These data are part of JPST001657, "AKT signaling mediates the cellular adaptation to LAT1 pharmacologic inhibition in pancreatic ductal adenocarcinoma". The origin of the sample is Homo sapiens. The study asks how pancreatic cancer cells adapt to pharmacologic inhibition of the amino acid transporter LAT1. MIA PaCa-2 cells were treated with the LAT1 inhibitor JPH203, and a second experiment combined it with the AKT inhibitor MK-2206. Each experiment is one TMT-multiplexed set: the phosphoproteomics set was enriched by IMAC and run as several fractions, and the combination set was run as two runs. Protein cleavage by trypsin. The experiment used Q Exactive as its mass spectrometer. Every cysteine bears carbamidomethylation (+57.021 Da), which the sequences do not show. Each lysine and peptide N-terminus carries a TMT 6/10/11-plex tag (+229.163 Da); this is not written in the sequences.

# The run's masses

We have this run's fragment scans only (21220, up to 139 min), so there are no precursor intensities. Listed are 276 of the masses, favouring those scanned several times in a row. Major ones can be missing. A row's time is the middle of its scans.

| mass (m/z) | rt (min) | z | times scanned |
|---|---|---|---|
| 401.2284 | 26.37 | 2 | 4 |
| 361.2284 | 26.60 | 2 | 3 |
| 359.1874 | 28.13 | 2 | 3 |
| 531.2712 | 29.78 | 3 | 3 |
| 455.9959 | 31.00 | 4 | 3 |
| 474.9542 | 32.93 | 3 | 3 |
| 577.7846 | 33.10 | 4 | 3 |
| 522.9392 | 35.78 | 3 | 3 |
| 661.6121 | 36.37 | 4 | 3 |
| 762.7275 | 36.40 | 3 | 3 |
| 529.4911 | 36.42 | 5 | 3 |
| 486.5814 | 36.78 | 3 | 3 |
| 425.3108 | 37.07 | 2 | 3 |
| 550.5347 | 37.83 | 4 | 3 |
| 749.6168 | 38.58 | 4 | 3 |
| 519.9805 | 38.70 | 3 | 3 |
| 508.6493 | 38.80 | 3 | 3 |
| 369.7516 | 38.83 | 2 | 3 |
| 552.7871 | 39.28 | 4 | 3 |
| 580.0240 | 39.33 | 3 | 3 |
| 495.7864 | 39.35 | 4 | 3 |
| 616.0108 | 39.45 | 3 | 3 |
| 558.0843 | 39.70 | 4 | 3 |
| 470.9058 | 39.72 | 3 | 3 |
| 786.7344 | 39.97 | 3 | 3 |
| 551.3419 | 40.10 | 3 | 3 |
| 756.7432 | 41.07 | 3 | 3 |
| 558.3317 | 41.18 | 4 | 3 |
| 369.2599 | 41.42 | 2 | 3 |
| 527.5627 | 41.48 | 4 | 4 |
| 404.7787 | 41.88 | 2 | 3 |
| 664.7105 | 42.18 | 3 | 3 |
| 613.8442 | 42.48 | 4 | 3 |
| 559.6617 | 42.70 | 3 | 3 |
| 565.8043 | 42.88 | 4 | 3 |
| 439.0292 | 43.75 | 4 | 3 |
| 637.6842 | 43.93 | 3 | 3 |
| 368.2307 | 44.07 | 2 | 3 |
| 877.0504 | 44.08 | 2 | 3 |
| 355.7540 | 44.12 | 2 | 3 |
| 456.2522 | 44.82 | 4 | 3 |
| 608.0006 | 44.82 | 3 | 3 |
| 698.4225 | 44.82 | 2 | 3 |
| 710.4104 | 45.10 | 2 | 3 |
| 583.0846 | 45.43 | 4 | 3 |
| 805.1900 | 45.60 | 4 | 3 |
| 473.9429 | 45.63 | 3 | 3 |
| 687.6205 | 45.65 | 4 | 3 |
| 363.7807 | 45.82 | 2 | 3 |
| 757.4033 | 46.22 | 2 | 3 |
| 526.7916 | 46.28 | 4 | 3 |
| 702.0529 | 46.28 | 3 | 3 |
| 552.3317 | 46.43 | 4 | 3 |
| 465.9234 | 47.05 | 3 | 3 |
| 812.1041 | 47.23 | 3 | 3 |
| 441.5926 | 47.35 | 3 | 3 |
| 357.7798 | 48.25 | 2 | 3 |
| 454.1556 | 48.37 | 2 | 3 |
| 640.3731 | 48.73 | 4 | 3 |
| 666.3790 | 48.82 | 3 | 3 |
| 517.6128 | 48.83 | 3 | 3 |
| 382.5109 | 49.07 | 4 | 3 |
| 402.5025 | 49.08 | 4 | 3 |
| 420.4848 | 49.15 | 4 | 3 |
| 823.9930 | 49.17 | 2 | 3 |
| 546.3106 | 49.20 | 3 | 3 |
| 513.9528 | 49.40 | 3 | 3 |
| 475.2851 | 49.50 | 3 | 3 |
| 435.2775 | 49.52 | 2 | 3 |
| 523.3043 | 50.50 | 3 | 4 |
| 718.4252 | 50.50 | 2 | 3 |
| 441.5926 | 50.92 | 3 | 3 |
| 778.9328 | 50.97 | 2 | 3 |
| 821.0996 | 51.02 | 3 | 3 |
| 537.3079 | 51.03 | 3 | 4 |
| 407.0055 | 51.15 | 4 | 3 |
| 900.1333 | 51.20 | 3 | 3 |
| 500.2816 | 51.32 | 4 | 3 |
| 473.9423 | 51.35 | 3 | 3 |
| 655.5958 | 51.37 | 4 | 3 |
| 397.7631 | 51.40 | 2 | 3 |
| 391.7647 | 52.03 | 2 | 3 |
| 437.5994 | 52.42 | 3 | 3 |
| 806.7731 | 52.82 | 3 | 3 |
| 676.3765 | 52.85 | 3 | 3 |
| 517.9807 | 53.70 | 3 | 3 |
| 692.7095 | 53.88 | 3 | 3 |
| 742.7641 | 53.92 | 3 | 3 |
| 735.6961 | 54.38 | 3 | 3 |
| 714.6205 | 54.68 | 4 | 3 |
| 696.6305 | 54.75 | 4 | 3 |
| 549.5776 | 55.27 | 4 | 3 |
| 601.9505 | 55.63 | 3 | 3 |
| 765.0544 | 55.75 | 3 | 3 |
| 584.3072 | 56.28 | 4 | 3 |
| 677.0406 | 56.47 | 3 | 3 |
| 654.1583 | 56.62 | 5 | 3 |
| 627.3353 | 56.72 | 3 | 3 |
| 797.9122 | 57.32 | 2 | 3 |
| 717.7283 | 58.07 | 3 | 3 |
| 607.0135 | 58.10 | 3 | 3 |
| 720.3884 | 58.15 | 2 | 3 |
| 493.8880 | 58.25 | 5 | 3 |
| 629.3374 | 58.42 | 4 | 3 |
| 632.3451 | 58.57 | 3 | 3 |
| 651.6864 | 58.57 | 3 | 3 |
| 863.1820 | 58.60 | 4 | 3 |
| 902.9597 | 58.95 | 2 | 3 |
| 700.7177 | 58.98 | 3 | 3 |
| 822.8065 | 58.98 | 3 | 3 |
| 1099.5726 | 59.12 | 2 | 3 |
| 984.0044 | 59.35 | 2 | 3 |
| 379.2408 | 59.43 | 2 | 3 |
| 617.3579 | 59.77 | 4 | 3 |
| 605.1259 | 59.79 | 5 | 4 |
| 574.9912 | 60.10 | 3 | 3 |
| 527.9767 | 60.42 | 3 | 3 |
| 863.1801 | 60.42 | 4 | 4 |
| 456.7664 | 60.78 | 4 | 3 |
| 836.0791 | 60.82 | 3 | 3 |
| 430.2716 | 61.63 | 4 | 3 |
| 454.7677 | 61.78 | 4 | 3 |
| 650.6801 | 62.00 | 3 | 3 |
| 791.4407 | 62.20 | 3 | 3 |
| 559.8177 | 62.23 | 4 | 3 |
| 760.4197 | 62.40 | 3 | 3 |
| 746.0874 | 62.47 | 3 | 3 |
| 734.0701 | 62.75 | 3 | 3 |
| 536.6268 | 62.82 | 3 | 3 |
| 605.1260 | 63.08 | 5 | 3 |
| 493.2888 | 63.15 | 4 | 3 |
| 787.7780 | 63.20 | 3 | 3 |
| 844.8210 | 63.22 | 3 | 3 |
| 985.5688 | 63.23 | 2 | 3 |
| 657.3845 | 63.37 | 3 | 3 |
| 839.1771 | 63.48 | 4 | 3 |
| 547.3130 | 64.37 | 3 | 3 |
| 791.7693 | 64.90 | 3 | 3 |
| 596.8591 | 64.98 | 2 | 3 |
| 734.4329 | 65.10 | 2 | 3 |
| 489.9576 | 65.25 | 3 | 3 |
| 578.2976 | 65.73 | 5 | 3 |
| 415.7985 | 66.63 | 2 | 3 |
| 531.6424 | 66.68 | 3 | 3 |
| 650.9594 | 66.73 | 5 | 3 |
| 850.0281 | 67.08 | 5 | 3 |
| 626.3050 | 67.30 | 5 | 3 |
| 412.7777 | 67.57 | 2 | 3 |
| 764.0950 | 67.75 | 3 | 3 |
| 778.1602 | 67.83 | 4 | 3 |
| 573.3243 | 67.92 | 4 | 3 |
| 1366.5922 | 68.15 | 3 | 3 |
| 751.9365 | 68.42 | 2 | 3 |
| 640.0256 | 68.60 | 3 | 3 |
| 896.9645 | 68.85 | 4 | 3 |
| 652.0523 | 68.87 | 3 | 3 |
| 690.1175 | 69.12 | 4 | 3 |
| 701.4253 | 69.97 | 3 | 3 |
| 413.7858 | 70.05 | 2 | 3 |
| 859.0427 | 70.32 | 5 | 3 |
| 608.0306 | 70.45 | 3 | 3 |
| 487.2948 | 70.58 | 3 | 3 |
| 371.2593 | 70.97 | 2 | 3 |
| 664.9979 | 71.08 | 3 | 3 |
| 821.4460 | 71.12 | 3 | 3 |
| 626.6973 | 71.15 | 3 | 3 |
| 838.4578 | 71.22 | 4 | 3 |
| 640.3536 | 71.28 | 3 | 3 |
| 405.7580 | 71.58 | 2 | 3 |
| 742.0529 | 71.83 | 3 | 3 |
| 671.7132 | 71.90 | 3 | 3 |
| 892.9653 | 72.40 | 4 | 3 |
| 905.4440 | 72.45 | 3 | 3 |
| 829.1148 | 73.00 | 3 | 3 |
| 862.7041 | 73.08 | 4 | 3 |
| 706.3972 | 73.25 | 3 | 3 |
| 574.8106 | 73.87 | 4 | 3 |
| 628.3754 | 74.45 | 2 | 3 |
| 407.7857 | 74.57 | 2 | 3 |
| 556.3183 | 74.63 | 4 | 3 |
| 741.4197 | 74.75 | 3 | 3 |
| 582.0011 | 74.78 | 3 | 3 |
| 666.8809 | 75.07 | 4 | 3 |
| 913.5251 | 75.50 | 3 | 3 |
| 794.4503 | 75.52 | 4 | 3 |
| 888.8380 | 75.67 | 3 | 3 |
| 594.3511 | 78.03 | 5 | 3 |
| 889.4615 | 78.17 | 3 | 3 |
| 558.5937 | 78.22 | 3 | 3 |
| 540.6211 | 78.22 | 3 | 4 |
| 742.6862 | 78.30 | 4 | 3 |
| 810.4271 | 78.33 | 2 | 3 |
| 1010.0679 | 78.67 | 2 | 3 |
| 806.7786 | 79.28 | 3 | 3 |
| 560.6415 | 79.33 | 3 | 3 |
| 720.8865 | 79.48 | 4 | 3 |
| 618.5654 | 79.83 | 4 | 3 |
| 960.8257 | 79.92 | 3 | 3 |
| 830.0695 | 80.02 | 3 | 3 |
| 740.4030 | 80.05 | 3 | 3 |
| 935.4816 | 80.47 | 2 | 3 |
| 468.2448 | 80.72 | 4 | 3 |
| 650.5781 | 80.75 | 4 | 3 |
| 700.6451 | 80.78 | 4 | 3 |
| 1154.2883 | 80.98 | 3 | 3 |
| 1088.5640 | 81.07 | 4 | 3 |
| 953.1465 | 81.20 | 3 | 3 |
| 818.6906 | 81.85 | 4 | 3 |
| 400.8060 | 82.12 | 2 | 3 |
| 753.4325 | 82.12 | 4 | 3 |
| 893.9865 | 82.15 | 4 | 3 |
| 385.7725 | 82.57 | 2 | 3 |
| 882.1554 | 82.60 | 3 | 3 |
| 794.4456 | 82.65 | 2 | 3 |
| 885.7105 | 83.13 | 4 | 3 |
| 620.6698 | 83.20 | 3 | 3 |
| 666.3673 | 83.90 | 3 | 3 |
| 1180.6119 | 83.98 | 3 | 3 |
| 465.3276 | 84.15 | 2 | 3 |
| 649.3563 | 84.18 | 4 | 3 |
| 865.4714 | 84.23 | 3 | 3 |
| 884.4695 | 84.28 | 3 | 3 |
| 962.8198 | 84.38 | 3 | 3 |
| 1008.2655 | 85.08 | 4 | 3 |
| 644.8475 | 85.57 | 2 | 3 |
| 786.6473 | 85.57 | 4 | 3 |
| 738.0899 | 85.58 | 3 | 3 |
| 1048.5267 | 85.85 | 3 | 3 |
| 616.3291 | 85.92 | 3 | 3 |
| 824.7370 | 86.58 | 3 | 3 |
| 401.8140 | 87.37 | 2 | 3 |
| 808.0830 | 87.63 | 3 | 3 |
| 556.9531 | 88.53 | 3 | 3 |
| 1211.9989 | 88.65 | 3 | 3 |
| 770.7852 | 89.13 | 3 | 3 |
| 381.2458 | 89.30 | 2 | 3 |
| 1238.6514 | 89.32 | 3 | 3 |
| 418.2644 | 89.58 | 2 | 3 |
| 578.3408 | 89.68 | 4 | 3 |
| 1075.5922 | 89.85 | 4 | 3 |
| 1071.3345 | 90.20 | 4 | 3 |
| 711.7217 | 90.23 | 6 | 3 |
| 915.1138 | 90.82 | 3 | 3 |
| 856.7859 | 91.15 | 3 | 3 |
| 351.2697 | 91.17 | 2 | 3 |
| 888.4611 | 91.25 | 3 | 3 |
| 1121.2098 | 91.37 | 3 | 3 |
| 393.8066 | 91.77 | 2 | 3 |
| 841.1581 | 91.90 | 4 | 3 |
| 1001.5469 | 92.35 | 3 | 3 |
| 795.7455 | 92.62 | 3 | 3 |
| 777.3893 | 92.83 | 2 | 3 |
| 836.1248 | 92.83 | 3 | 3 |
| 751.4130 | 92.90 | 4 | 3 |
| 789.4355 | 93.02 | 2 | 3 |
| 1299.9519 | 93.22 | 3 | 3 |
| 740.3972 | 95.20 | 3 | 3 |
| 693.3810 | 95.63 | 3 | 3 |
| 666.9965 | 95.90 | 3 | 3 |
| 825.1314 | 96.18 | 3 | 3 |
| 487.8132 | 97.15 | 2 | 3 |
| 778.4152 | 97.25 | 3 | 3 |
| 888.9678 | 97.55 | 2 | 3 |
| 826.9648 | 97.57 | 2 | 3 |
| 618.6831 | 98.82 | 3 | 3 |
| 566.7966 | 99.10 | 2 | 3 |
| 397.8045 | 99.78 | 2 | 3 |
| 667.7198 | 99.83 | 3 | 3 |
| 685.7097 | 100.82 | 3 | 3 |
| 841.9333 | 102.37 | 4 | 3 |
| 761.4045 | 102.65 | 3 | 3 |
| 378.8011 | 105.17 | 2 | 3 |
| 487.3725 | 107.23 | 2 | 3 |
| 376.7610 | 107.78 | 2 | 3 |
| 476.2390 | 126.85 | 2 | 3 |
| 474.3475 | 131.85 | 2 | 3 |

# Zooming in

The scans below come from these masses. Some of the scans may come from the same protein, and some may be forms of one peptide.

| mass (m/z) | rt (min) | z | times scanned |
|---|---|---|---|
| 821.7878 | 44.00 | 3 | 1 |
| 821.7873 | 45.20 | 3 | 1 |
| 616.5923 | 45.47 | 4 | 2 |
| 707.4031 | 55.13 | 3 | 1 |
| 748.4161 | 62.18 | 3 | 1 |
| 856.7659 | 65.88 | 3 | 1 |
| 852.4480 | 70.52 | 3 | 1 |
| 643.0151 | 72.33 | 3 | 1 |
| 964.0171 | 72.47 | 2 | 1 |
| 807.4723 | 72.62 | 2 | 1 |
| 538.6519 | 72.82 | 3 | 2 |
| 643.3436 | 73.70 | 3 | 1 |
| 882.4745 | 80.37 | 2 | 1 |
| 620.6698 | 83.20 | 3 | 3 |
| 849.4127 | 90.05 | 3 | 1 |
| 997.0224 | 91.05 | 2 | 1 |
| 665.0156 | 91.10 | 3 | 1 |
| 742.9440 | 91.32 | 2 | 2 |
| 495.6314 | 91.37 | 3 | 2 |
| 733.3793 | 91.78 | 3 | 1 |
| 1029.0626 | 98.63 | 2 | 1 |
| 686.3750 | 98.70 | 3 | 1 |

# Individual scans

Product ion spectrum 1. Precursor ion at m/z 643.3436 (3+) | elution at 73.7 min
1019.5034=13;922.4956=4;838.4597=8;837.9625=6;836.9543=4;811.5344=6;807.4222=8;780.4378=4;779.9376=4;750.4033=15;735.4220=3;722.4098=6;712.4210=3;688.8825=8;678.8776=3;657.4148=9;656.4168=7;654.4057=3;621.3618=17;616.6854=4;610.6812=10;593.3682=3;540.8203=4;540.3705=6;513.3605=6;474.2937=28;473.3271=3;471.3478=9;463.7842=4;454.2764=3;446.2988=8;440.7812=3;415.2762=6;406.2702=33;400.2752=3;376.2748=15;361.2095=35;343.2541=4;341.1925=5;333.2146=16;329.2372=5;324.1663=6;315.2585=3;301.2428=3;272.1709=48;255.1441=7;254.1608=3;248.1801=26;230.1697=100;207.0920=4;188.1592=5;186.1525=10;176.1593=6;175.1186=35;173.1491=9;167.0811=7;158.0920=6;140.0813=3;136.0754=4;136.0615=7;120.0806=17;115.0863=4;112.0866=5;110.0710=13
Best hit: MIFEGPN[+0.9840]KLS[+79.9663]PR
Reliability: probable, 90%
Alternatives: none close
Fragment assignments: 175.1186 [y1], 272.1709 [y2], 361.2095 [b1], 474.2937 [b2], 621.3618 [b3], 750.4033 [b4], 807.4222 [b5], 1019.5034 [b7], 688.8825 [b8 2+], 158.0920 [y1-NH3], 254.1608 [y2-H2O], 255.1441 [y2-NH3], 341.1925 [y3-H3PO4], 454.2764 [y4-H3PO4], 811.5344 [y5-H3PO4], 406.2702 [y5-H3PO4 2+], 463.7842 [y6-H3PO4 2+], 540.8203 [y8-H3PO4 2+], 678.8776 [y10-H3PO4 2+], 735.4220 [y11-H3PO4 2+], 779.9376 [b10-H3PO4 2+], 333.2146 [a1], 446.2988 [a2], 593.3682 [a3], 722.4098 [a4], 610.6812 [prec-H3PO4 3+], 471.3478 [int KL], 112.0866 [imm(R-NH3)], 120.0806 [imm(F)], 230.1697 [intact tag], 780.4378 [b10-H3PO4 2+ M+1]

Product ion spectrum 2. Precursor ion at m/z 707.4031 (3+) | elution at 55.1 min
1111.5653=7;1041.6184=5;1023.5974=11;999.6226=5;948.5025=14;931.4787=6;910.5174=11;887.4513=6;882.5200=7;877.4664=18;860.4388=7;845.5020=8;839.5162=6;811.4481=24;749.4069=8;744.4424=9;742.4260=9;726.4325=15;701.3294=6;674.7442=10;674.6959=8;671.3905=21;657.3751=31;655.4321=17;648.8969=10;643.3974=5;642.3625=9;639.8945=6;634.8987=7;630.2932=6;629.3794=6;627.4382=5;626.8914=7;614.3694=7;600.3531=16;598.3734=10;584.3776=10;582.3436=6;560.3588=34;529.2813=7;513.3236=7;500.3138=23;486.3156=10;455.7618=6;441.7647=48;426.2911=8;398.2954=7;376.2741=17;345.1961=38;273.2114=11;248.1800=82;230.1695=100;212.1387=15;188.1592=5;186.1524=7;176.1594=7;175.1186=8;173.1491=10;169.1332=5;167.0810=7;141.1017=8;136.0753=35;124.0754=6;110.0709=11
Best hit: DPSIKPVT[+79.9663]PSPSK
Reliability: possible, 60%
Alternatives: DPSIKPVTPS[+79.9663]PSK, unlikely, 35%
Too few site-determining ions to place the modification firmly.
Fragment assignments for the first candidate: 376.2741 [y1], 560.3588 [y3], 744.4424 [y5], 345.1961 [b1], 529.2813 [b3], 642.3625 [b4], 999.6226 [b5], 500.3138 [b5 2+], 598.3734 [b7 2+], 629.3794 [y4-H2O], 726.4325 [y5-H2O], 1023.5974 [y8-H3PO4], 839.5162 [y12-H3PO4 2+], 639.8945 [b8-H3PO4 2+], 614.3694 [a4], 674.7442 [prec-H3PO4 3+], 655.4321 [int PSIK], 230.1695 [intact tag]

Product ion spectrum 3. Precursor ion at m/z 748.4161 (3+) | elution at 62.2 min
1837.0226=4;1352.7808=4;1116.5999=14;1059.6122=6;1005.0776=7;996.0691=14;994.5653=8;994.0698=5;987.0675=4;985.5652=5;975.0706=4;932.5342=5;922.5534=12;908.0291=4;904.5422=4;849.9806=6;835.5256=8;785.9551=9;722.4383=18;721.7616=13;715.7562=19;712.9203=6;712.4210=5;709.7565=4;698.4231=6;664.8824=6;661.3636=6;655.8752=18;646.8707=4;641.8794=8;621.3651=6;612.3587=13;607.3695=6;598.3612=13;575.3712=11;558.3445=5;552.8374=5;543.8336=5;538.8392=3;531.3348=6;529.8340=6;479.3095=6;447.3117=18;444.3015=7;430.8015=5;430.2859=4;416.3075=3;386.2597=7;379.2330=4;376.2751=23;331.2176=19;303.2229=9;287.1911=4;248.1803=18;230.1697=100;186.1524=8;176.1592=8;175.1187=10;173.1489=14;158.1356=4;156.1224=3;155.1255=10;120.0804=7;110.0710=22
Best hit: TLSKS[+79.9663]EHSLFQAK
Reliability: probable, 95%
Alternatives: none close
Fragment assignments: 376.2751 [y1], 447.3117 [y2], 575.3712 [y3], 722.4383 [y4], 835.5256 [y5], 922.5534 [y6], 1059.6122 [y7], 331.2176 [b1], 444.3015 [b2], 531.3348 [b3], 430.2859 [y2-NH3], 558.3445 [y3-NH3], 904.5422 [y6-H2O], 908.0291 [y12-H3PO4 2+], 479.3095 [b5-H3PO4 2+], 543.8336 [b6-H3PO4 2+], 612.3587 [b7-H3PO4 2+], 655.8752 [b8-H3PO4 2+], 712.4210 [b9-H3PO4 2+], 785.9551 [b10-H3PO4 2+], 849.9806 [b11-H3PO4 2+], 303.2229 [a1], 416.3075 [a2], 715.7562 [prec-H3PO4 3+], 110.0710 [imm(H)], 120.0804 [imm(F)], 230.1697 [intact tag], 712.9203 [b9-H3PO4 2+ M+1]

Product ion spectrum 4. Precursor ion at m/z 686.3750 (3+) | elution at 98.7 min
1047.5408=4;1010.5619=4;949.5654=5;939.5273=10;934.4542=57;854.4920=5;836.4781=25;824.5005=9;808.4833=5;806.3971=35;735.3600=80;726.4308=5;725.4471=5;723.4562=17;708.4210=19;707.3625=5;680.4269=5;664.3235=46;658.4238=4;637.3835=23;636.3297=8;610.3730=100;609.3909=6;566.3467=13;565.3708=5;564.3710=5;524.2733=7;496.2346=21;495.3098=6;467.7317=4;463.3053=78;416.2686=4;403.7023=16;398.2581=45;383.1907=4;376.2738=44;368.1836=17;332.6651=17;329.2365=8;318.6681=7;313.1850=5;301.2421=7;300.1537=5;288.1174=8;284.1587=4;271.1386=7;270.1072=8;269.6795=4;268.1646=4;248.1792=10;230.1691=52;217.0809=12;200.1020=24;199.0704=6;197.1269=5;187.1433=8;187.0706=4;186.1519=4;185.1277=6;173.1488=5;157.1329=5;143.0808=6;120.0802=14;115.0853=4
Best hit: VS[+79.9663]PAAAQLADTLFSK
Reliability: confident, 99%
Alternatives: none close
Fragment assignments: 376.2738 [y1], 463.3053 [y2], 610.3730 [y3], 723.4562 [y4], 824.5005 [y5], 939.5273 [y6], 1010.5619 [y7], 329.2365 [b1], 496.2346 [b2], 664.3235 [b4], 735.3600 [b5], 806.3971 [b6], 934.4542 [b7], 1047.5408 [b8], 398.2581 [b2-H3PO4], 495.3098 [b3-H3PO4], 566.3467 [b4-H3PO4], 637.3835 [b5-H3PO4], 708.4210 [b6-H3PO4], 836.4781 [b7-H3PO4], 949.5654 [b8-H3PO4], 301.2421 [a1], 636.3297 [a4], 707.3625 [a5], 115.0853 [int AA-CO], 143.0808 [int AA], 157.1329 [int LA-CO], 185.1277 [int LA], 187.0706 [int AD], 199.0704 [int DT-H2O], 200.1020 [int AQ], 217.0809 [int DT], 270.1072 [int ADT-H2O], 271.1386 [int AAQ], 288.1174 [int ADT], 300.1537 [int LAD], 313.1850 [int AQL], 120.0802 [imm(F)], 230.1691 [intact tag]

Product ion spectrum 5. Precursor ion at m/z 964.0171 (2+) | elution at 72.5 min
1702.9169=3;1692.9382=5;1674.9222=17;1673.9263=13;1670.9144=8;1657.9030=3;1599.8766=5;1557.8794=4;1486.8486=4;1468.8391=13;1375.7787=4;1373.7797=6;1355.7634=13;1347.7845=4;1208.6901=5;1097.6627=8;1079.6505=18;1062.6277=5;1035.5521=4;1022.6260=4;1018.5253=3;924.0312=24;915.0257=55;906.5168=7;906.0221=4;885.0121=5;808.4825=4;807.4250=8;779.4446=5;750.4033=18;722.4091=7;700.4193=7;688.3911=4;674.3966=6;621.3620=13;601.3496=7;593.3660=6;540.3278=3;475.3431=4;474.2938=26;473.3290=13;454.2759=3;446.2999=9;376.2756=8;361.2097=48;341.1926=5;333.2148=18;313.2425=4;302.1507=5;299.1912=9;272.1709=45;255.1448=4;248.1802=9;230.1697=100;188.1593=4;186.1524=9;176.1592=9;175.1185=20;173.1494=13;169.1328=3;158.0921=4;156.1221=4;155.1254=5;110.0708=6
Relative to scan 1, the neutral mass is about 0.99 Da lighter. Recurring here: that scan's b1, b2, b3, b4, b5, y1 and y2. Moved by the same mass, divided by the ion's charge: that scan's b7 to 1018.5253, b8 2+ to 688.3911.
Best hit: MIFEGPNKLS[+79.9663]PR
Reliability: confident, 99%
Alternatives: none close
Fragment assignments: 175.1185 [y1], 272.1709 [y2], 361.2097 [b1], 474.2938 [b2], 621.3620 [b3], 750.4033 [b4], 807.4250 [b5], 1018.5253 [b7], 1375.7787 [b8], 688.3911 [b8 2+], 158.0921 [y1-NH3], 255.1448 [y2-NH3], 341.1926 [y3-H3PO4], 454.2759 [y4-H3PO4], 1022.6260 [y7-H3PO4], 1079.6505 [y8-H3PO4], 540.3278 [y8-H3PO4 2+], 1208.6901 [y9-H3PO4], 1355.7634 [y10-H3PO4], 1468.8391 [y11-H3PO4], 1557.8794 [b10-H3PO4], 779.4446 [b10-H3PO4 2+], 333.2148 [a1], 446.2999 [a2], 593.3660 [a3], 722.4091 [a4], 1347.7845 [a8], 915.0257 [prec-H3PO4 2+], 230.1697 [intact tag]

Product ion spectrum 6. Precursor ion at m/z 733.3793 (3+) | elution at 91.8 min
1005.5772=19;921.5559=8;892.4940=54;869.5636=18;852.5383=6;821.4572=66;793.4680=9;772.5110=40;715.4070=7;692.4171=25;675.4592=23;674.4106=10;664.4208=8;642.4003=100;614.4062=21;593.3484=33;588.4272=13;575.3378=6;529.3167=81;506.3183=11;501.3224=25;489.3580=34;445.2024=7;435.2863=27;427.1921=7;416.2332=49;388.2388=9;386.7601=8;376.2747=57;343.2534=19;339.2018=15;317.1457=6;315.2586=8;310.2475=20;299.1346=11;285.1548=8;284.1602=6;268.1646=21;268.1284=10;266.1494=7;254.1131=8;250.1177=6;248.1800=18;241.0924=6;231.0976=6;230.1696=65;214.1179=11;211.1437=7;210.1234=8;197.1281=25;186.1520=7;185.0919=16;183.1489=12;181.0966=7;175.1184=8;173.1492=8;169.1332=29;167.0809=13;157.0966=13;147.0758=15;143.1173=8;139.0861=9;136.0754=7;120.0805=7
Best hit: IYSVEALPVAAVNVQS[+79.9663]TQ
Reliability: probable, 85%
Alternatives: IYSVEALPVAAVNVQST[+79.9663]Q, unlikely, 10%
Too few site-determining ions to place the modification firmly.
Fragment assignments for the first candidate: 147.0758 [y1], 343.2534 [b1], 506.3183 [b2], 593.3484 [b3], 692.4171 [b4], 821.4572 [b5], 892.4940 [b6], 1005.5772 [b7], 231.0976 [y2-NH3], 317.1457 [y3-H3PO4], 445.2024 [y4-H3PO4], 575.3378 [b3-H2O], 674.4106 [b4-H2O], 315.2586 [a1], 664.4208 [a4], 793.4680 [a5], 268.1646 [int PVA], 285.1548 [int AVN], 339.2018 [int PVAA], 136.0754 [imm(Y)], 230.1696 [intact tag]

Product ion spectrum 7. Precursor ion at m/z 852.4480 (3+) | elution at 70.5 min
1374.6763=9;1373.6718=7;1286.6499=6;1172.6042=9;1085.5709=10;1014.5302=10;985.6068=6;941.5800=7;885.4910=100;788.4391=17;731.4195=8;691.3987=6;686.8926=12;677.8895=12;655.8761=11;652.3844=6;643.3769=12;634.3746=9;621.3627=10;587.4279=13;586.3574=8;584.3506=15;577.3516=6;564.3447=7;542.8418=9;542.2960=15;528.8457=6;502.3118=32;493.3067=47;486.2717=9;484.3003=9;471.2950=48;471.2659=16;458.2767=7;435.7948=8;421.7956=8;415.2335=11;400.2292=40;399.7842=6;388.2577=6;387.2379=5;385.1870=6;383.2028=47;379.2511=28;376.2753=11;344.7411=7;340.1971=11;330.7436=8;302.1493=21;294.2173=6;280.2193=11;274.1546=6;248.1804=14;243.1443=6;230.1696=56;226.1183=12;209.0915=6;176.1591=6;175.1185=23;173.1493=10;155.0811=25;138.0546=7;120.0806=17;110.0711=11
Best hit: KTS[+79.9663]LDVSNSAEPGFLAPGAR
Reliability: probable, 95%
Alternatives: KT[+79.9663]SLDVSNSAEPGFLAPGAR, unlikely, 5%
Too few site-determining ions to place the modification firmly.
Fragment assignments for the first candidate: 175.1185 [y1], 400.2292 [y4], 471.2659 [y5], 584.3506 [y6], 731.4195 [y7], 788.4391 [y8], 885.4910 [y9], 1014.5302 [y10], 1085.5709 [y11], 1172.6042 [y12], 1286.6499 [y13], 1373.6718 [y14], 587.4279 [b1], 294.2173 [b1 2+], 344.7411 [b2 2+], 542.2960 [b5 2+], 383.2028 [y4-NH3], 379.2511 [b3-H3PO4 2+], 435.7948 [b4-H3PO4 2+], 985.6068 [b5-H3PO4], 493.3067 [b5-H3PO4 2+], 542.8418 [b6-H3PO4 2+], 586.3574 [b7-H3PO4 2+], 643.3769 [b8-H3PO4 2+], 686.8926 [b9-H3PO4 2+], 155.0811 [int PG], 226.1183 [int APG], 302.1493 [int PGF], 415.2335 [int PGFL], 486.2717 [int PGFLA], 120.0806 [imm(F)], 230.1696 [intact tag], 1374.6763 [y14 M+1]

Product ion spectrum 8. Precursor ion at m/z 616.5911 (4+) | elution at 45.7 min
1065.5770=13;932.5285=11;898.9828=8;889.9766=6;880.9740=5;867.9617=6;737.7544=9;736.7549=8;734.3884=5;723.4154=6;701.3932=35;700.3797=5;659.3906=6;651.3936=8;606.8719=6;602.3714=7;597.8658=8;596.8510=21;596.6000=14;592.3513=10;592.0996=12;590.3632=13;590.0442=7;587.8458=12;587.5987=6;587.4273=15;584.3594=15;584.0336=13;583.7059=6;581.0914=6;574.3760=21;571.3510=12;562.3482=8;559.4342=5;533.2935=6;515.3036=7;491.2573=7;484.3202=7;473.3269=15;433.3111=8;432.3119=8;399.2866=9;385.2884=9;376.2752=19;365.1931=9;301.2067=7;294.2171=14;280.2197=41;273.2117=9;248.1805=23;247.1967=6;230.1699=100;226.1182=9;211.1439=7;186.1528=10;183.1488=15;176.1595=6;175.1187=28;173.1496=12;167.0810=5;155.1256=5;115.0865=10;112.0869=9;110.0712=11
Best hit: KPLTS[+79.9663]SSAAPQRPISTQR
Reliability: possible, 60%
Alternatives: KPLT[+79.9663]SSSAAPQRPISTQR, unlikely, 20%; KPLTSS[+79.9663]SAAPQRPISTQR, unlikely, 10%; KPLTSSS[+79.9663]AAPQRPISTQR, unlikely, 10%
Too few site-determining ions to place the modification firmly.
Fragment assignments for the first candidate: 175.1187 [y1], 491.2573 [y4], 701.3932 [y6], 587.4273 [b1], 294.2171 [b1 2+], 399.2866 [b3 2+], 1065.5770 [y9-NH3], 533.2935 [y9-NH3 2+], 734.3884 [y14-H3PO4 2+], 889.9766 [y17-H3PO4 2+], 484.3202 [b5-H3PO4 2+], 571.3510 [b7-H3PO4 2+], 606.8719 [b8-H3PO4 2+], 559.4342 [a1], 592.0996 [prec-H3PO4 4+], 112.0869 [imm(R-NH3)], 230.1699 [intact tag], 592.3513 [prec-H3PO4 4+ M+1]

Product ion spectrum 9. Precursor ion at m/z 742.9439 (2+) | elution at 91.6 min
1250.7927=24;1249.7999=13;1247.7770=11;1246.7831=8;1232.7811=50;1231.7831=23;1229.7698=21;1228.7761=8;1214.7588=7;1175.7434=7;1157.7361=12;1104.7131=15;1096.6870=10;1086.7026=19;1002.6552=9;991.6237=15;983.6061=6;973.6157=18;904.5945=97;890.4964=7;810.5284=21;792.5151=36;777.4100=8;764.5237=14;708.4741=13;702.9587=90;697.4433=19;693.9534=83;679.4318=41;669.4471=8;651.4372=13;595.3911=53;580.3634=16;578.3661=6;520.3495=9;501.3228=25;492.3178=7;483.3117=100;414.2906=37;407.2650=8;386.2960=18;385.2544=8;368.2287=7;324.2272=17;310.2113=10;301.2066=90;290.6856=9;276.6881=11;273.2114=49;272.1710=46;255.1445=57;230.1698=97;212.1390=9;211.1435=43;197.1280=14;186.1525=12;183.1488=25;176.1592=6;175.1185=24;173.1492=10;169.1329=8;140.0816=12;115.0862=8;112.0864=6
Best hit: ALS[+79.9663]PVIPLIPR
Reliability: confident, 99%
Alternatives: none close
Fragment assignments: 175.1185 [y1], 272.1710 [y2], 385.2544 [y3], 595.3911 [y5], 708.4741 [y6], 904.5945 [y8], 301.2066 [b1], 414.2906 [b2], 777.4100 [b5], 890.4964 [b6], 255.1445 [y2-NH3], 368.2287 [y3-NH3], 578.3661 [y5-NH3], 973.6157 [y9-H3PO4], 1086.7026 [y10-H3PO4], 483.3117 [b3-H3PO4], 580.3634 [b4-H3PO4], 679.4318 [b5-H3PO4], 792.5151 [b6-H3PO4], 1002.6552 [b8-H3PO4], 273.2114 [a1], 386.2960 [a2], 693.9534 [prec-H3PO4 2+], 169.1329 [int PV-CO], 183.1488 [int IP-CO], 197.1280 [int PV], 211.1435 [int IP], 310.2113 [int PVI], 324.2272 [int IPL], 407.2650 [int PVIP], 520.3495 [int PVIPL], 112.0864 [imm(R-NH3)], 230.1698 [intact tag]

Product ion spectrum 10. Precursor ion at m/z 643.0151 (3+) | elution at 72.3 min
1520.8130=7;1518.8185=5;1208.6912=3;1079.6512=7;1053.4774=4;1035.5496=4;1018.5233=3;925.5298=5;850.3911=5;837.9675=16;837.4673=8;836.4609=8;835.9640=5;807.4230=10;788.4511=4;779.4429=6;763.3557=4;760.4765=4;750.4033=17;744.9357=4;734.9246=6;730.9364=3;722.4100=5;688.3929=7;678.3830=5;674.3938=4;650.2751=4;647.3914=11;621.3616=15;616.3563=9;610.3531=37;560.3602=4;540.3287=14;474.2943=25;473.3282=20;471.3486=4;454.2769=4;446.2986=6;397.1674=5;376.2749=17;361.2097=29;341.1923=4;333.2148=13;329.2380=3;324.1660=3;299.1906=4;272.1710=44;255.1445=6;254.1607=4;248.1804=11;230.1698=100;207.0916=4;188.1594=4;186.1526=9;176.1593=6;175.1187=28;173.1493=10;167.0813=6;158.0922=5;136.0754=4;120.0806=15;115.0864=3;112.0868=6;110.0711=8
Same neutral mass as scan 5, at another charge and at about the same time. Recurring here: that scan's b2, b3, b4, b5, b7, b8 2+, y1 and y2.
Best hit: MIFEGPNKLS[+79.9663]PR
Reliability: confident, 99%
Alternatives: none close
Fragment assignments: 175.1187 [y1], 272.1710 [y2], 361.2097 [b1], 474.2943 [b2], 621.3616 [b3], 750.4033 [b4], 807.4230 [b5], 1018.5233 [b7], 688.3929 [b8 2+], 744.9357 [b9 2+], 158.0922 [y1-NH3], 254.1607 [y2-H2O], 255.1445 [y2-NH3], 341.1923 [y3-H3PO4], 454.2769 [y4-H3PO4], 1079.6512 [y8-H3PO4], 540.3287 [y8-H3PO4 2+], 1208.6912 [y9-H3PO4], 678.3830 [y10-H3PO4 2+], 734.9246 [y11-H3PO4 2+], 779.4429 [b10-H3PO4 2+], 333.2148 [a1], 446.2986 [a2], 722.4100 [a4], 610.3531 [prec-H3PO4 3+], 471.3486 [int KL], 112.0868 [imm(R-NH3)], 120.0806 [imm(F)], 230.1698 [intact tag]

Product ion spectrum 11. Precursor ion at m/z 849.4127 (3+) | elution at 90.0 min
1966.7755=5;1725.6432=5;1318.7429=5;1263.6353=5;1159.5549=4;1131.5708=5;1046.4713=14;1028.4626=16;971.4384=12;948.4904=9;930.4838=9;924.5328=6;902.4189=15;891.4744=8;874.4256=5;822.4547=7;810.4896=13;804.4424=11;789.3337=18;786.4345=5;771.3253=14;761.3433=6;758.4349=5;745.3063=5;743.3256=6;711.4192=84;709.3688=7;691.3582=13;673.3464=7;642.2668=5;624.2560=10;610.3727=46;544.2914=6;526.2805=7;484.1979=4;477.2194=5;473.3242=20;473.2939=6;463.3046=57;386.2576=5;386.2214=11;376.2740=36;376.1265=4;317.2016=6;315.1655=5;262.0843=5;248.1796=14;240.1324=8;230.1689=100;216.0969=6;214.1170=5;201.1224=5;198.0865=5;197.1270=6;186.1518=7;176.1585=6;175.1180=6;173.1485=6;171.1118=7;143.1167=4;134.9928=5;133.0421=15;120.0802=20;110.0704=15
Best hit: SS[+79.9663]GTFLSGLSDCTNVTFSK
Reliability: probable, 95%
Alternatives: none close
Fragment assignments: 376.2740 [y1], 463.3046 [y2], 610.3727 [y3], 711.4192 [y4], 810.4896 [y5], 924.5328 [y6], 317.2016 [b1], 484.1979 [b2], 642.2668 [b4], 789.3337 [b5], 902.4189 [b6], 1046.4713 [b8], 1159.5549 [b9], 386.2214 [b2-H3PO4], 544.2914 [b4-H3PO4], 624.2560 [b4-H2O], 691.3582 [b5-H3PO4], 771.3253 [b5-H2O], 804.4424 [b6-H3PO4], 891.4744 [b7-H3PO4], 971.4384 [b7-H2O], 948.4904 [b8-H3PO4], 1028.4626 [b8-H2O], 1263.6353 [b11-H3PO4], 761.3433 [a5], 874.4256 [a6], 143.1167 [int GL-CO], 171.1118 [int GL], 198.0865 [int TN-H2O], 201.1224 [int LS], 214.1170 [int NV], 216.0969 [int TN], 262.0843 [int CT], 315.1655 [int TNV], 376.1265 [int CTN], 120.0802 [imm(F)], 133.0421 [imm(C(cam))], 230.1689 [intact tag]

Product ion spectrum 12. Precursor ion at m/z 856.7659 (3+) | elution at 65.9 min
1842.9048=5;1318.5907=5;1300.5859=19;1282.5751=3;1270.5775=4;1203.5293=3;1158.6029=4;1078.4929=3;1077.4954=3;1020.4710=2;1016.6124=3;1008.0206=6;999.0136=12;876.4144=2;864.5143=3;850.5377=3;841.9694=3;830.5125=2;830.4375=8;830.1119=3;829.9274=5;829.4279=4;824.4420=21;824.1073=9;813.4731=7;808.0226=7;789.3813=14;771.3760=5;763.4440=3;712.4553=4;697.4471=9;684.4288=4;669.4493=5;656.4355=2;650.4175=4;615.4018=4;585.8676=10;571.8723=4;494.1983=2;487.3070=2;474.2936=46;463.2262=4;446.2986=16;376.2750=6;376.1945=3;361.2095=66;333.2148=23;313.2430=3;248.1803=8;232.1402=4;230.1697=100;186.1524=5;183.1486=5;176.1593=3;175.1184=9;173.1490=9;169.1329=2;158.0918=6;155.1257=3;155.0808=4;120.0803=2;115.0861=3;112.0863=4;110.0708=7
Best hit: MIPLEKPGS[+79.9663]GGSSPGATSGSGR
Reliability: likely, 80%
Alternatives: MIPLEKPGSGGS[+79.9663]SPGATSGSGR, unlikely, 15%
Too few site-determining ions to place the modification firmly.
Fragment assignments for the first candidate: 175.1184 [y1], 232.1402 [y2], 376.1945 [y4], 463.2262 [y5], 789.3813 [y9], 876.4144 [y10], 1020.4710 [y12], 1077.4954 [y13], 361.2095 [b1], 474.2936 [b2], 684.4288 [b4], 813.4731 [b5], 585.8676 [b6 2+], 158.0918 [y1-NH3], 771.3760 [y9-H2O], 1203.5293 [y15-H3PO4], 1300.5859 [y16-H3PO4], 829.4279 [y17-H3PO4 2+], 999.0136 [y20-H3PO4 2+], 333.2148 [a1], 446.2986 [a2], 656.4355 [a4], 824.1073 [prec-H3PO4 3+], 155.0808 [int PG], 487.3070 [int EK], 697.4471 [int PLEK], 112.0863 [imm(R-NH3)], 230.1697 [intact tag], 824.4420 [prec-H3PO4 3+ M+1], 829.9274 [y17-H3PO4 2+ M+1], 1078.4929 [y13 M+1]

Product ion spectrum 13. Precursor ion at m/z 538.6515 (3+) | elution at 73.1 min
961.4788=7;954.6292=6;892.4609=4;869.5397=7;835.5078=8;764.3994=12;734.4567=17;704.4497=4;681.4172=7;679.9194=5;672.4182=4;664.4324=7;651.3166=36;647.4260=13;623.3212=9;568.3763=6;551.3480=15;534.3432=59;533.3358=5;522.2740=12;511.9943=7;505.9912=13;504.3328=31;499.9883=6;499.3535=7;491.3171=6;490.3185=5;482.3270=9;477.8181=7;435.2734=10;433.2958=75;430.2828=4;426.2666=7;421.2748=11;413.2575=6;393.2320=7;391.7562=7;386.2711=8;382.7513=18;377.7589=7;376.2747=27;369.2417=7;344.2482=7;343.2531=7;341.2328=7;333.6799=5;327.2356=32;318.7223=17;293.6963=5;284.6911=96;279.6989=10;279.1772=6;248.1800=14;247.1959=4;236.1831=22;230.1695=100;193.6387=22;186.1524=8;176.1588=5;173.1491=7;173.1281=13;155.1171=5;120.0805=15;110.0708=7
Best hit: RLS[+79.9663]ITSLTGK
Reliability: confident, 99%
Alternatives: none close
Fragment assignments: 376.2747 [y1], 433.2958 [y2], 534.3432 [y3], 647.4260 [y4], 734.4567 [y5], 835.5078 [y6], 386.2711 [b1], 193.6387 [b1 2+], 499.3535 [b2], 333.6799 [b3 2+], 482.3270 [b2-NH3], 568.3763 [b3-H3PO4], 284.6911 [b3-H3PO4 2+], 341.2328 [b4-H3PO4 2+], 391.7562 [b5-H3PO4 2+], 869.5397 [b6-H3PO4], 435.2734 [b6-H3PO4 2+], 505.9912 [prec-H3PO4 3+], 230.1695 [intact tag]

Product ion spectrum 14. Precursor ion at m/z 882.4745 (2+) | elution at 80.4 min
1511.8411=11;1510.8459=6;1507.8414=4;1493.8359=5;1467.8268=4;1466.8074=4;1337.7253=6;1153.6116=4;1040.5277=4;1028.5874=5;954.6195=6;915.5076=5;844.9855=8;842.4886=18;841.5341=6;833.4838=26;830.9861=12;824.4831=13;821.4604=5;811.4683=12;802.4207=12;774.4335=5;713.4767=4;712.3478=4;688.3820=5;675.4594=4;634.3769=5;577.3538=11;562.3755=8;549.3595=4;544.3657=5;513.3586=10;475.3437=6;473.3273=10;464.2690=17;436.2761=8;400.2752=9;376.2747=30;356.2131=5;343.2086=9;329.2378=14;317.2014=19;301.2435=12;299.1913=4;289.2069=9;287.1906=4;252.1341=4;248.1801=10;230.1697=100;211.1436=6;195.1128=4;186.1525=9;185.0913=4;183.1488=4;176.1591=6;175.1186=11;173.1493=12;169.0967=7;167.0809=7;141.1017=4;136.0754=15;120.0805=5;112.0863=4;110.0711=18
Best hit: SFLGT[+79.9663]SGELSVK at M+1
Reliability: possible, 55%
Alternatives: SFLGTS[+79.9663]GELSVK at M+1, possible, 40%
Too few site-determining ions to place the modification firmly.
Fragment assignments for the first candidate: 376.2747 [y1], 475.3437 [y2], 562.3755 [y3], 675.4594 [y4], 317.2014 [b1], 464.2690 [b2], 577.3538 [b3], 634.3769 [b4], 544.3657 [y3-H2O], 289.2069 [a1], 436.2761 [a2], 549.3595 [a3], 120.0805 [imm(F)], 230.1697 [intact tag]

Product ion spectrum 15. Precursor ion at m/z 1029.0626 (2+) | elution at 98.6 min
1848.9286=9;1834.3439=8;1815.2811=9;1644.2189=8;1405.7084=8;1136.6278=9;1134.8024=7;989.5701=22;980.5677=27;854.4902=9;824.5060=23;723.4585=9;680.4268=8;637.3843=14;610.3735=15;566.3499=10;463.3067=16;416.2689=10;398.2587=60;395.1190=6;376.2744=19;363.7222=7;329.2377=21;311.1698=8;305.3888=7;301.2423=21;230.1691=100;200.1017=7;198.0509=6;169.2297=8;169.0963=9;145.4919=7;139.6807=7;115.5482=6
The same neutral mass as scan 4, at another charge and at about the same time. Recurring here: that scan's b1, y1, y2, y3, y4 and y5.
Best hit: VS[+79.9663]PAAAQLADTLFSK
Reliability: confident, 99%
Alternatives: none close
Fragment assignments: 376.2744 [y1], 463.3067 [y2], 610.3735 [y3], 723.4585 [y4], 824.5060 [y5], 329.2377 [b1], 398.2587 [b2-H3PO4], 566.3499 [b4-H3PO4], 637.3843 [b5-H3PO4], 301.2423 [a1], 169.0963 [int PA], 200.1017 [int AQ], 311.1698 [int PAAA], 230.1691 [intact tag]

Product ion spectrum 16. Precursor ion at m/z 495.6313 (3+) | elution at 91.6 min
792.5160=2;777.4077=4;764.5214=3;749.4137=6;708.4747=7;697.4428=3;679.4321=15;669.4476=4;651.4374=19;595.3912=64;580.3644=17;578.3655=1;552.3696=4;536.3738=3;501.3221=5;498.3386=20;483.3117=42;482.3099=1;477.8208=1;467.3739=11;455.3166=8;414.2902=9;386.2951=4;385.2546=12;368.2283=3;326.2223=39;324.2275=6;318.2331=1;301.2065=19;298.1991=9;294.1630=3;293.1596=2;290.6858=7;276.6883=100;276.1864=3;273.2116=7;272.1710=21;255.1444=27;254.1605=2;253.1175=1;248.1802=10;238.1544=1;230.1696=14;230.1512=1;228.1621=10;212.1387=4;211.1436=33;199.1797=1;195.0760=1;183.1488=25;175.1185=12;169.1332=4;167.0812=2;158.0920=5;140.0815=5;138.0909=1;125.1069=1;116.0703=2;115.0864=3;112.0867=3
Same neutral mass as scan 9, at another charge and at about the same time. The peaks in common include scan 9's b1, b2, b5, y1, y2, y3, y5 and y6.
Best hit: ALS[+79.9663]PVIPLIPR
Reliability: confident, 99%
Alternatives: none close
Fragment assignments: 175.1185 [y1], 272.1710 [y2], 385.2546 [y3], 498.3386 [y4], 595.3912 [y5], 298.1991 [y5 2+], 708.4747 [y6], 301.2065 [b1], 414.2902 [b2], 777.4077 [b5], 158.0920 [y1-NH3], 254.1605 [y2-H2O], 255.1444 [y2-NH3], 368.2283 [y3-NH3], 578.3655 [y5-NH3], 483.3117 [b3-H3PO4], 580.3644 [b4-H3PO4], 679.4321 [b5-H3PO4], 792.5160 [b6-H3PO4], 273.2116 [a1], 386.2951 [a2], 749.4137 [a5], 183.1488 [int IP-CO], 211.1436 [int IP], 324.2275 [int IPL], 112.0867 [imm(R-NH3)], 230.1696 [intact tag]

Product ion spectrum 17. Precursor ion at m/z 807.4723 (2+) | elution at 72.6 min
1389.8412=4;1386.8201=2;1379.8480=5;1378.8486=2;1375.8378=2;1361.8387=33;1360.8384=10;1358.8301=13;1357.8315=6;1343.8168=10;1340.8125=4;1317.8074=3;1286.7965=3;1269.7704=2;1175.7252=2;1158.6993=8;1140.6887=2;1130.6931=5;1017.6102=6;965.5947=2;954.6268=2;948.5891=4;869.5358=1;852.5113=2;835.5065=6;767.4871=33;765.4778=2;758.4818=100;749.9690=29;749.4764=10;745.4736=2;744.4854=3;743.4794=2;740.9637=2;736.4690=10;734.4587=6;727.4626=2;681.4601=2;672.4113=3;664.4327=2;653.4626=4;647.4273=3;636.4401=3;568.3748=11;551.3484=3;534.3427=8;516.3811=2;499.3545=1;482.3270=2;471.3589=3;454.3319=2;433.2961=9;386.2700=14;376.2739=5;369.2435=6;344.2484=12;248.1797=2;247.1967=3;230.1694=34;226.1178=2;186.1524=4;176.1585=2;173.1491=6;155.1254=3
The same neutral mass as scan 13, at another charge and at about the same time. The peaks in common include that scan's b1, b2, y1, y2, y3, y4, y5 and y6.
Best hit: RLS[+79.9663]ITSLTGK
Reliability: confident, 99%
Alternatives: none close
Fragment assignments: 376.2739 [y1], 433.2961 [y2], 534.3427 [y3], 647.4273 [y4], 734.4587 [y5], 835.5065 [y6], 948.5891 [y7], 386.2700 [b1], 499.3545 [b2], 1017.6102 [y8-H3PO4], 1130.6931 [y9-H3PO4], 482.3270 [b2-NH3], 568.3748 [b3-H3PO4], 681.4601 [b4-H3PO4], 869.5358 [b6-H3PO4], 1140.6887 [b9-H3PO4], 471.3589 [a2], 758.4818 [prec-H3PO4 2+], 230.1694 [intact tag]

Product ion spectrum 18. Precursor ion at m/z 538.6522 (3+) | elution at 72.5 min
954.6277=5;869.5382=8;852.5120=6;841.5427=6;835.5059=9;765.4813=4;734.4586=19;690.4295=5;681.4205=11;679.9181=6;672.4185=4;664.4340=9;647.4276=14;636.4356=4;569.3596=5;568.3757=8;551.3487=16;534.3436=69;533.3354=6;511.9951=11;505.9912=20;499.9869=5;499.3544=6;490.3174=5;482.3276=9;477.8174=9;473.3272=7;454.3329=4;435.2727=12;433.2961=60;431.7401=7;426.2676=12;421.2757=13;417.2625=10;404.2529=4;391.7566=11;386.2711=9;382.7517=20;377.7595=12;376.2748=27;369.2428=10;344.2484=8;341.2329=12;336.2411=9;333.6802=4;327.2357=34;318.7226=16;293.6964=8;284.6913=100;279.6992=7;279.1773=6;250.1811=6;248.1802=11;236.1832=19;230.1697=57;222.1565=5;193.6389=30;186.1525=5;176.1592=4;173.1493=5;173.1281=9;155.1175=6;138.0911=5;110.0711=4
Same precursor as scan 13. Shared peaks include that scan's b2, b3 2+, y1, y2, y3, y4, y5 and y6.
Best hit: RLS[+79.9663]ITSLTGK
Reliability: confident, 99%
Alternatives: none close
Fragment assignments: 376.2748 [y1], 433.2961 [y2], 534.3436 [y3], 647.4276 [y4], 734.4586 [y5], 835.5059 [y6], 386.2711 [b1], 193.6389 [b1 2+], 499.3544 [b2], 250.1811 [b2 2+], 333.6802 [b3 2+], 482.3276 [b2-NH3], 568.3757 [b3-H3PO4], 284.6913 [b3-H3PO4 2+], 341.2329 [b4-H3PO4 2+], 391.7566 [b5-H3PO4 2+], 431.7401 [b5-H2O 2+], 869.5382 [b6-H3PO4], 435.2727 [b6-H3PO4 2+], 505.9912 [prec-H3PO4 3+], 230.1697 [intact tag]

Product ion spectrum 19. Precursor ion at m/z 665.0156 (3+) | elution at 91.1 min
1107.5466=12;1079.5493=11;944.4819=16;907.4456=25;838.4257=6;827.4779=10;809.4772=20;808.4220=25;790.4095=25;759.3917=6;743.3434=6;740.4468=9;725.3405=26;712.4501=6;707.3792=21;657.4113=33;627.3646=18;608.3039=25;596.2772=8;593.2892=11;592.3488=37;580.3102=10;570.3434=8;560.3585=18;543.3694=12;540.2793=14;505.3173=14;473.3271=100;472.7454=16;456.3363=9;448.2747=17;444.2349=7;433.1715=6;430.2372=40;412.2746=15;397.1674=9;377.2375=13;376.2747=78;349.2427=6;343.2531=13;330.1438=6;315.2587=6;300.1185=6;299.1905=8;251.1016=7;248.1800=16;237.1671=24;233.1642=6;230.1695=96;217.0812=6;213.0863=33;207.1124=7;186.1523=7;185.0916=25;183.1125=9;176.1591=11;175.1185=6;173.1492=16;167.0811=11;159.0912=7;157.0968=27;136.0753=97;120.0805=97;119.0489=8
Best hit: S[+79.9663]LTNLSFLTDSEK
Reliability: confident, 98%
Alternatives: none close
Fragment assignments: 376.2747 [y1], 505.3173 [y2], 592.3488 [y3], 707.3792 [y4], 808.4220 [y5], 397.1674 [b1], 725.3405 [b4], 838.4257 [b5], 790.4095 [y5-H2O], 412.2746 [b2-H3PO4], 593.2892 [b3-H2O], 627.3646 [b4-H3PO4], 740.4468 [b5-H3PO4], 827.4779 [b6-H3PO4], 907.4456 [b6-H2O], 120.0805 [imm(F)], 230.1695 [intact tag]

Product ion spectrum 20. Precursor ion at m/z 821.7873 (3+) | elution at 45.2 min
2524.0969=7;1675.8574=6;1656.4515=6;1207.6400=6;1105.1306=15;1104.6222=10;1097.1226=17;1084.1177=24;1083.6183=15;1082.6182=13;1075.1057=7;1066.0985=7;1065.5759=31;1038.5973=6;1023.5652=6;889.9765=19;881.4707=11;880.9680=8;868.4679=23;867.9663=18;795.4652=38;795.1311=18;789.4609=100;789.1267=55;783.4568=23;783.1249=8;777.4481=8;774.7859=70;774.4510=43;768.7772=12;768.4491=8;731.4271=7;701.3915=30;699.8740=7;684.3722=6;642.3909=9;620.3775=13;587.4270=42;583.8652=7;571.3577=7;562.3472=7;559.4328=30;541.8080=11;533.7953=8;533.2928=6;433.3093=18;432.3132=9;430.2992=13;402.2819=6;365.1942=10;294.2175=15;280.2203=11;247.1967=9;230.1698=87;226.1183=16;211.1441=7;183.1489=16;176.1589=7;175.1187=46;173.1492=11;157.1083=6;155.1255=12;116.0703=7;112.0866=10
Best hit: KPLTS[+79.9663]SSAAPQRPISTQR
Reliability: possible, 50%
Alternatives: KPLT[+79.9663]SSSAAPQRPISTQR, unlikely, 35%
Too few site-determining ions to place the modification firmly.
Fragment assignments for the first candidate: 175.1187 [y1], 701.3915 [y6], 541.8080 [y9 2+], 699.8740 [y13 2+], 587.4270 [b1], 294.2175 [b1 2+], 157.1083 [y1-H2O], 684.3722 [y6-NH3], 1065.5759 [y9-NH3], 533.2928 [y9-NH3 2+], 1207.6400 [y11-NH3], 889.9765 [y17-H3PO4 2+], 571.3577 [b7-H3PO4 2+], 642.3909 [b9-H3PO4 2+], 559.4328 [a1], 789.1267 [prec-H3PO4 3+], 112.0866 [imm(R-NH3)], 230.1698 [intact tag], 533.7953 [y9-NH3 2+ M+1], 789.4609 [prec-H3PO4 3+ M+1]

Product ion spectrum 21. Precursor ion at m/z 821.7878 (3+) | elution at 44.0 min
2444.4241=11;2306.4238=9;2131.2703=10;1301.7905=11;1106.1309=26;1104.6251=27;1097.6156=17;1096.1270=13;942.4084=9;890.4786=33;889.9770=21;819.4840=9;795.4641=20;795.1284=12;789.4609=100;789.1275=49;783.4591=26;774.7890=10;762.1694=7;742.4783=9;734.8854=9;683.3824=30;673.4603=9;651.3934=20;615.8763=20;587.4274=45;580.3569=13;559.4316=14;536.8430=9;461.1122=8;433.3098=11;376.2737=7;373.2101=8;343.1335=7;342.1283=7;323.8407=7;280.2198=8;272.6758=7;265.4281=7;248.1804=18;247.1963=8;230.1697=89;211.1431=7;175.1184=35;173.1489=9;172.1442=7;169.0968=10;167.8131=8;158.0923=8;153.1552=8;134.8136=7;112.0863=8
Best hit: KPLTSSSAAPQRPIS[+79.9663]TQR
Reliability: possible, 60%
Alternatives: KPLTSSSAAPQRPIST[+79.9663]QR, unlikely, 30%
Too few site-determining ions to place the modification firmly.
Fragment assignments for the first candidate: 175.1184 [y1], 587.4274 [b1], 536.8430 [b6 2+], 580.3569 [b7 2+], 615.8763 [b8 2+], 1301.7905 [b9], 651.3934 [b9 2+], 158.0923 [y1-NH3], 683.3824 [y6-H3PO4], 889.9770 [y17-H3PO4 2+], 1096.1270 [b17-H3PO4 2+], 559.4316 [a1], 789.1275 [prec-H3PO4 3+], 112.0863 [imm(R-NH3)], 230.1697 [intact tag], 789.4609 [prec-H3PO4 3+ M+1], 890.4786 [y17-H3PO4 2+ M+1]

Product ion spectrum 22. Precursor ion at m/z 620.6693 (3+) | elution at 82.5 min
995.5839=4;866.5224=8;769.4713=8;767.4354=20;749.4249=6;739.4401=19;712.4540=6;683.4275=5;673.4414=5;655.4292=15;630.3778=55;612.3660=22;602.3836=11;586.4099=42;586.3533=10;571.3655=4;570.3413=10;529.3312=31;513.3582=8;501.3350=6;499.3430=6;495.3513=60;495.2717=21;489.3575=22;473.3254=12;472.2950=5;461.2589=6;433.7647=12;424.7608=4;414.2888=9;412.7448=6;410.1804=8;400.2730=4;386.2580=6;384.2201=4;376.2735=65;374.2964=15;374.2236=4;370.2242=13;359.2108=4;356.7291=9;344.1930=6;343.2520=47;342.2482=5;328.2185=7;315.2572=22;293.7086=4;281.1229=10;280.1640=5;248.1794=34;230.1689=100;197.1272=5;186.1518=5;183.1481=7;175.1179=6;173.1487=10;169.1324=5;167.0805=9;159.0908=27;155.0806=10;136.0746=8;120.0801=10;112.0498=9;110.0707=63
Best hit: IWTHPGWS[+79.9663]PLK
Reliability: confident, 99%
Alternatives: none close
Fragment assignments: 376.2735 [y1], 489.3575 [y2], 586.4099 [y3], 293.7086 [y3 2+], 343.2520 [b1], 529.3312 [b2], 630.3778 [b3], 767.4354 [b4], 384.2201 [b4 2+], 461.2589 [b6 2+], 655.4292 [y4-H3PO4], 328.2185 [y4-H3PO4 2+], 995.5839 [y7-H3PO4], 612.3660 [b3-H2O], 749.4249 [b4-H2O], 315.2572 [a1], 501.3350 [a2], 602.3836 [a3], 739.4401 [a4], 155.0806 [int PG], 110.0707 [imm(H)], 159.0908 [imm(W)], 230.1689 [intact tag]

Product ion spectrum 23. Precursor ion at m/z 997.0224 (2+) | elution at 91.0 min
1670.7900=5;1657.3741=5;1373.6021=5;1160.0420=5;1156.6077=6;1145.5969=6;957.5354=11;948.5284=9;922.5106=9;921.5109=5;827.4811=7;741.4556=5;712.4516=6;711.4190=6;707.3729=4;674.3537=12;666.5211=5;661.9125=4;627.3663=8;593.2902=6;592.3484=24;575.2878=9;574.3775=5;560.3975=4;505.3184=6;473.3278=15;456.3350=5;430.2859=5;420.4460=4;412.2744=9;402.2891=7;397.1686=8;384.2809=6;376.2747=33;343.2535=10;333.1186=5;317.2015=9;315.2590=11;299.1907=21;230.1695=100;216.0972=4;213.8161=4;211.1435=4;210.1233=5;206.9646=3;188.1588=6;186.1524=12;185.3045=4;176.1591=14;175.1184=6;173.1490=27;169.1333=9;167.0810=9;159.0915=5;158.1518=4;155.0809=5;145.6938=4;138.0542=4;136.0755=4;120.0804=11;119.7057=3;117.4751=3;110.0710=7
Same neutral mass as scan 19, at another charge and at about the same time. The peaks in common include scan 19's b1, y1, y2, y3 and y4.
Best hit: S[+79.9663]LTNLSFLTDSEK
Reliability: likely, 65%
Alternatives: SLT[+79.9663]NLSFLTDSEK, unlikely, 20%; SLTNLS[+79.9663]FLTDSEK, unlikely, 10%
Too few site-determining ions to place the modification firmly.
Fragment assignments for the first candidate: 376.2747 [y1], 505.3184 [y2], 592.3484 [y3], 707.3729 [y4], 921.5109 [y6], 397.1686 [b1], 412.2744 [b2-H3PO4], 593.2902 [b3-H2O], 627.3663 [b4-H3PO4], 827.4811 [b6-H3PO4], 120.0804 [imm(F)], 230.1695 [intact tag]

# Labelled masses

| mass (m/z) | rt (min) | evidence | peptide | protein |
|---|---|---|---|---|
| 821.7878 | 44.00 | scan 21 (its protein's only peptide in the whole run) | KPLTSSSAAPQRPIS[+79.9663]TQR (site uncertain) | MAPRE1 (rests on one peptide) |
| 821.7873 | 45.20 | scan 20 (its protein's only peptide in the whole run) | KPLTS[+79.9663]SSAAPQRPISTQR (site uncertain) | MAPRE1 (rests on one peptide) |
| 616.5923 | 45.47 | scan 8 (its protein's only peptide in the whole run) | KPLTS[+79.9663]SSAAPQRPISTQR (site uncertain) | MAPRE1 (rests on one peptide) |
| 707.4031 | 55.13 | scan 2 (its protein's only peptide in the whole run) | DPSIKPVT[+79.9663]PSPSK (site uncertain) | PEAK1 (rests on one peptide) |
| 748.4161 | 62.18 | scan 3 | TLSKS[+79.9663]EHSLFQAK | NAV1 |
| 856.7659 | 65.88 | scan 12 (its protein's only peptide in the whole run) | MIPLEKPGS[+79.9663]GGSSPGATSGSGR (site uncertain) | STK17A (rests on one peptide) |
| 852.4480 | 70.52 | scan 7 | KTS[+79.9663]LDVSNSAEPGFLAPGAR (site uncertain) | NAV1 |
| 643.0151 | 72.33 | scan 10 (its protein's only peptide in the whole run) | MIFEGPNKLS[+79.9663]PR | PCF11 (rests on one peptide) |
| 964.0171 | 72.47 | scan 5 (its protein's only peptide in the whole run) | MIFEGPNKLS[+79.9663]PR | PCF11 (rests on one peptide) |
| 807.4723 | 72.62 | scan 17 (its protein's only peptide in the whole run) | RLS[+79.9663]ITSLTGK | DENND5B (rests on one peptide) |
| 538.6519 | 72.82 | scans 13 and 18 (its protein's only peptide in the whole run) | RLS[+79.9663]ITSLTGK | DENND5B (rests on one peptide) |
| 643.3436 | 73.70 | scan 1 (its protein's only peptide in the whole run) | MIFEGPN[+0.9840]KLS[+79.9663]PR | PCF11 (rests on one peptide) |
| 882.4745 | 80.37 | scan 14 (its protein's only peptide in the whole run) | SFLGT[+79.9663]SGELSVK at M+1 (site uncertain) | PEAK1 (rests on one peptide) |
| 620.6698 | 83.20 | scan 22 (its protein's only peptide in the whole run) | IWTHPGWS[+79.9663]PLK | PRPF4 (rests on one peptide) |
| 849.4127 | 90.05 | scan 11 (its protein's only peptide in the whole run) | SS[+79.9663]GTFLSGLSDCTNVTFSK | RRP12 (rests on one peptide) |
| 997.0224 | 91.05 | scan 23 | S[+79.9663]LTNLSFLTDSEK (site uncertain) | NAV1 |
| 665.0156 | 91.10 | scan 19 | S[+79.9663]LTNLSFLTDSEK | NAV1 |
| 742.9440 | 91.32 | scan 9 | ALS[+79.9663]PVIPLIPR | KMT2D |
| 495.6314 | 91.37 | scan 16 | ALS[+79.9663]PVIPLIPR | KMT2D |
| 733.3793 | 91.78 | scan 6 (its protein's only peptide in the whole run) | IYSVEALPVAAVNVQS[+79.9663]TQ (site uncertain) | FASTKD2 (rests on one peptide) |
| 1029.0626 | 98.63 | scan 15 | VS[+79.9663]PAAAQLADTLFSK | KMT2D |
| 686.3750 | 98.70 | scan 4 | VS[+79.9663]PAAAQLADTLFSK | KMT2D |

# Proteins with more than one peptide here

- Scans 2 and 14: 2 peptides of Inactive tyrosine-protein kinase PEAK1 (PEAK1, Q9H792). These scans cover residues 643-654 and 845-857 of its 1746 residues.
- Scans 3, 7, 19 and 23: 3 peptides of Neuron navigator 1 (NAV1, Q8NEY1). These scans cover residues 90-102, 138-150 and 646-665 of its 1877 residues.
- Scans 4, 9, 15 and 16: 2 peptides of Histone-lysine N-methyltransferase 2D (KMT2D, O14686). These scans cover residues 4358-4372 and 4736-4746 of its 5537 residues.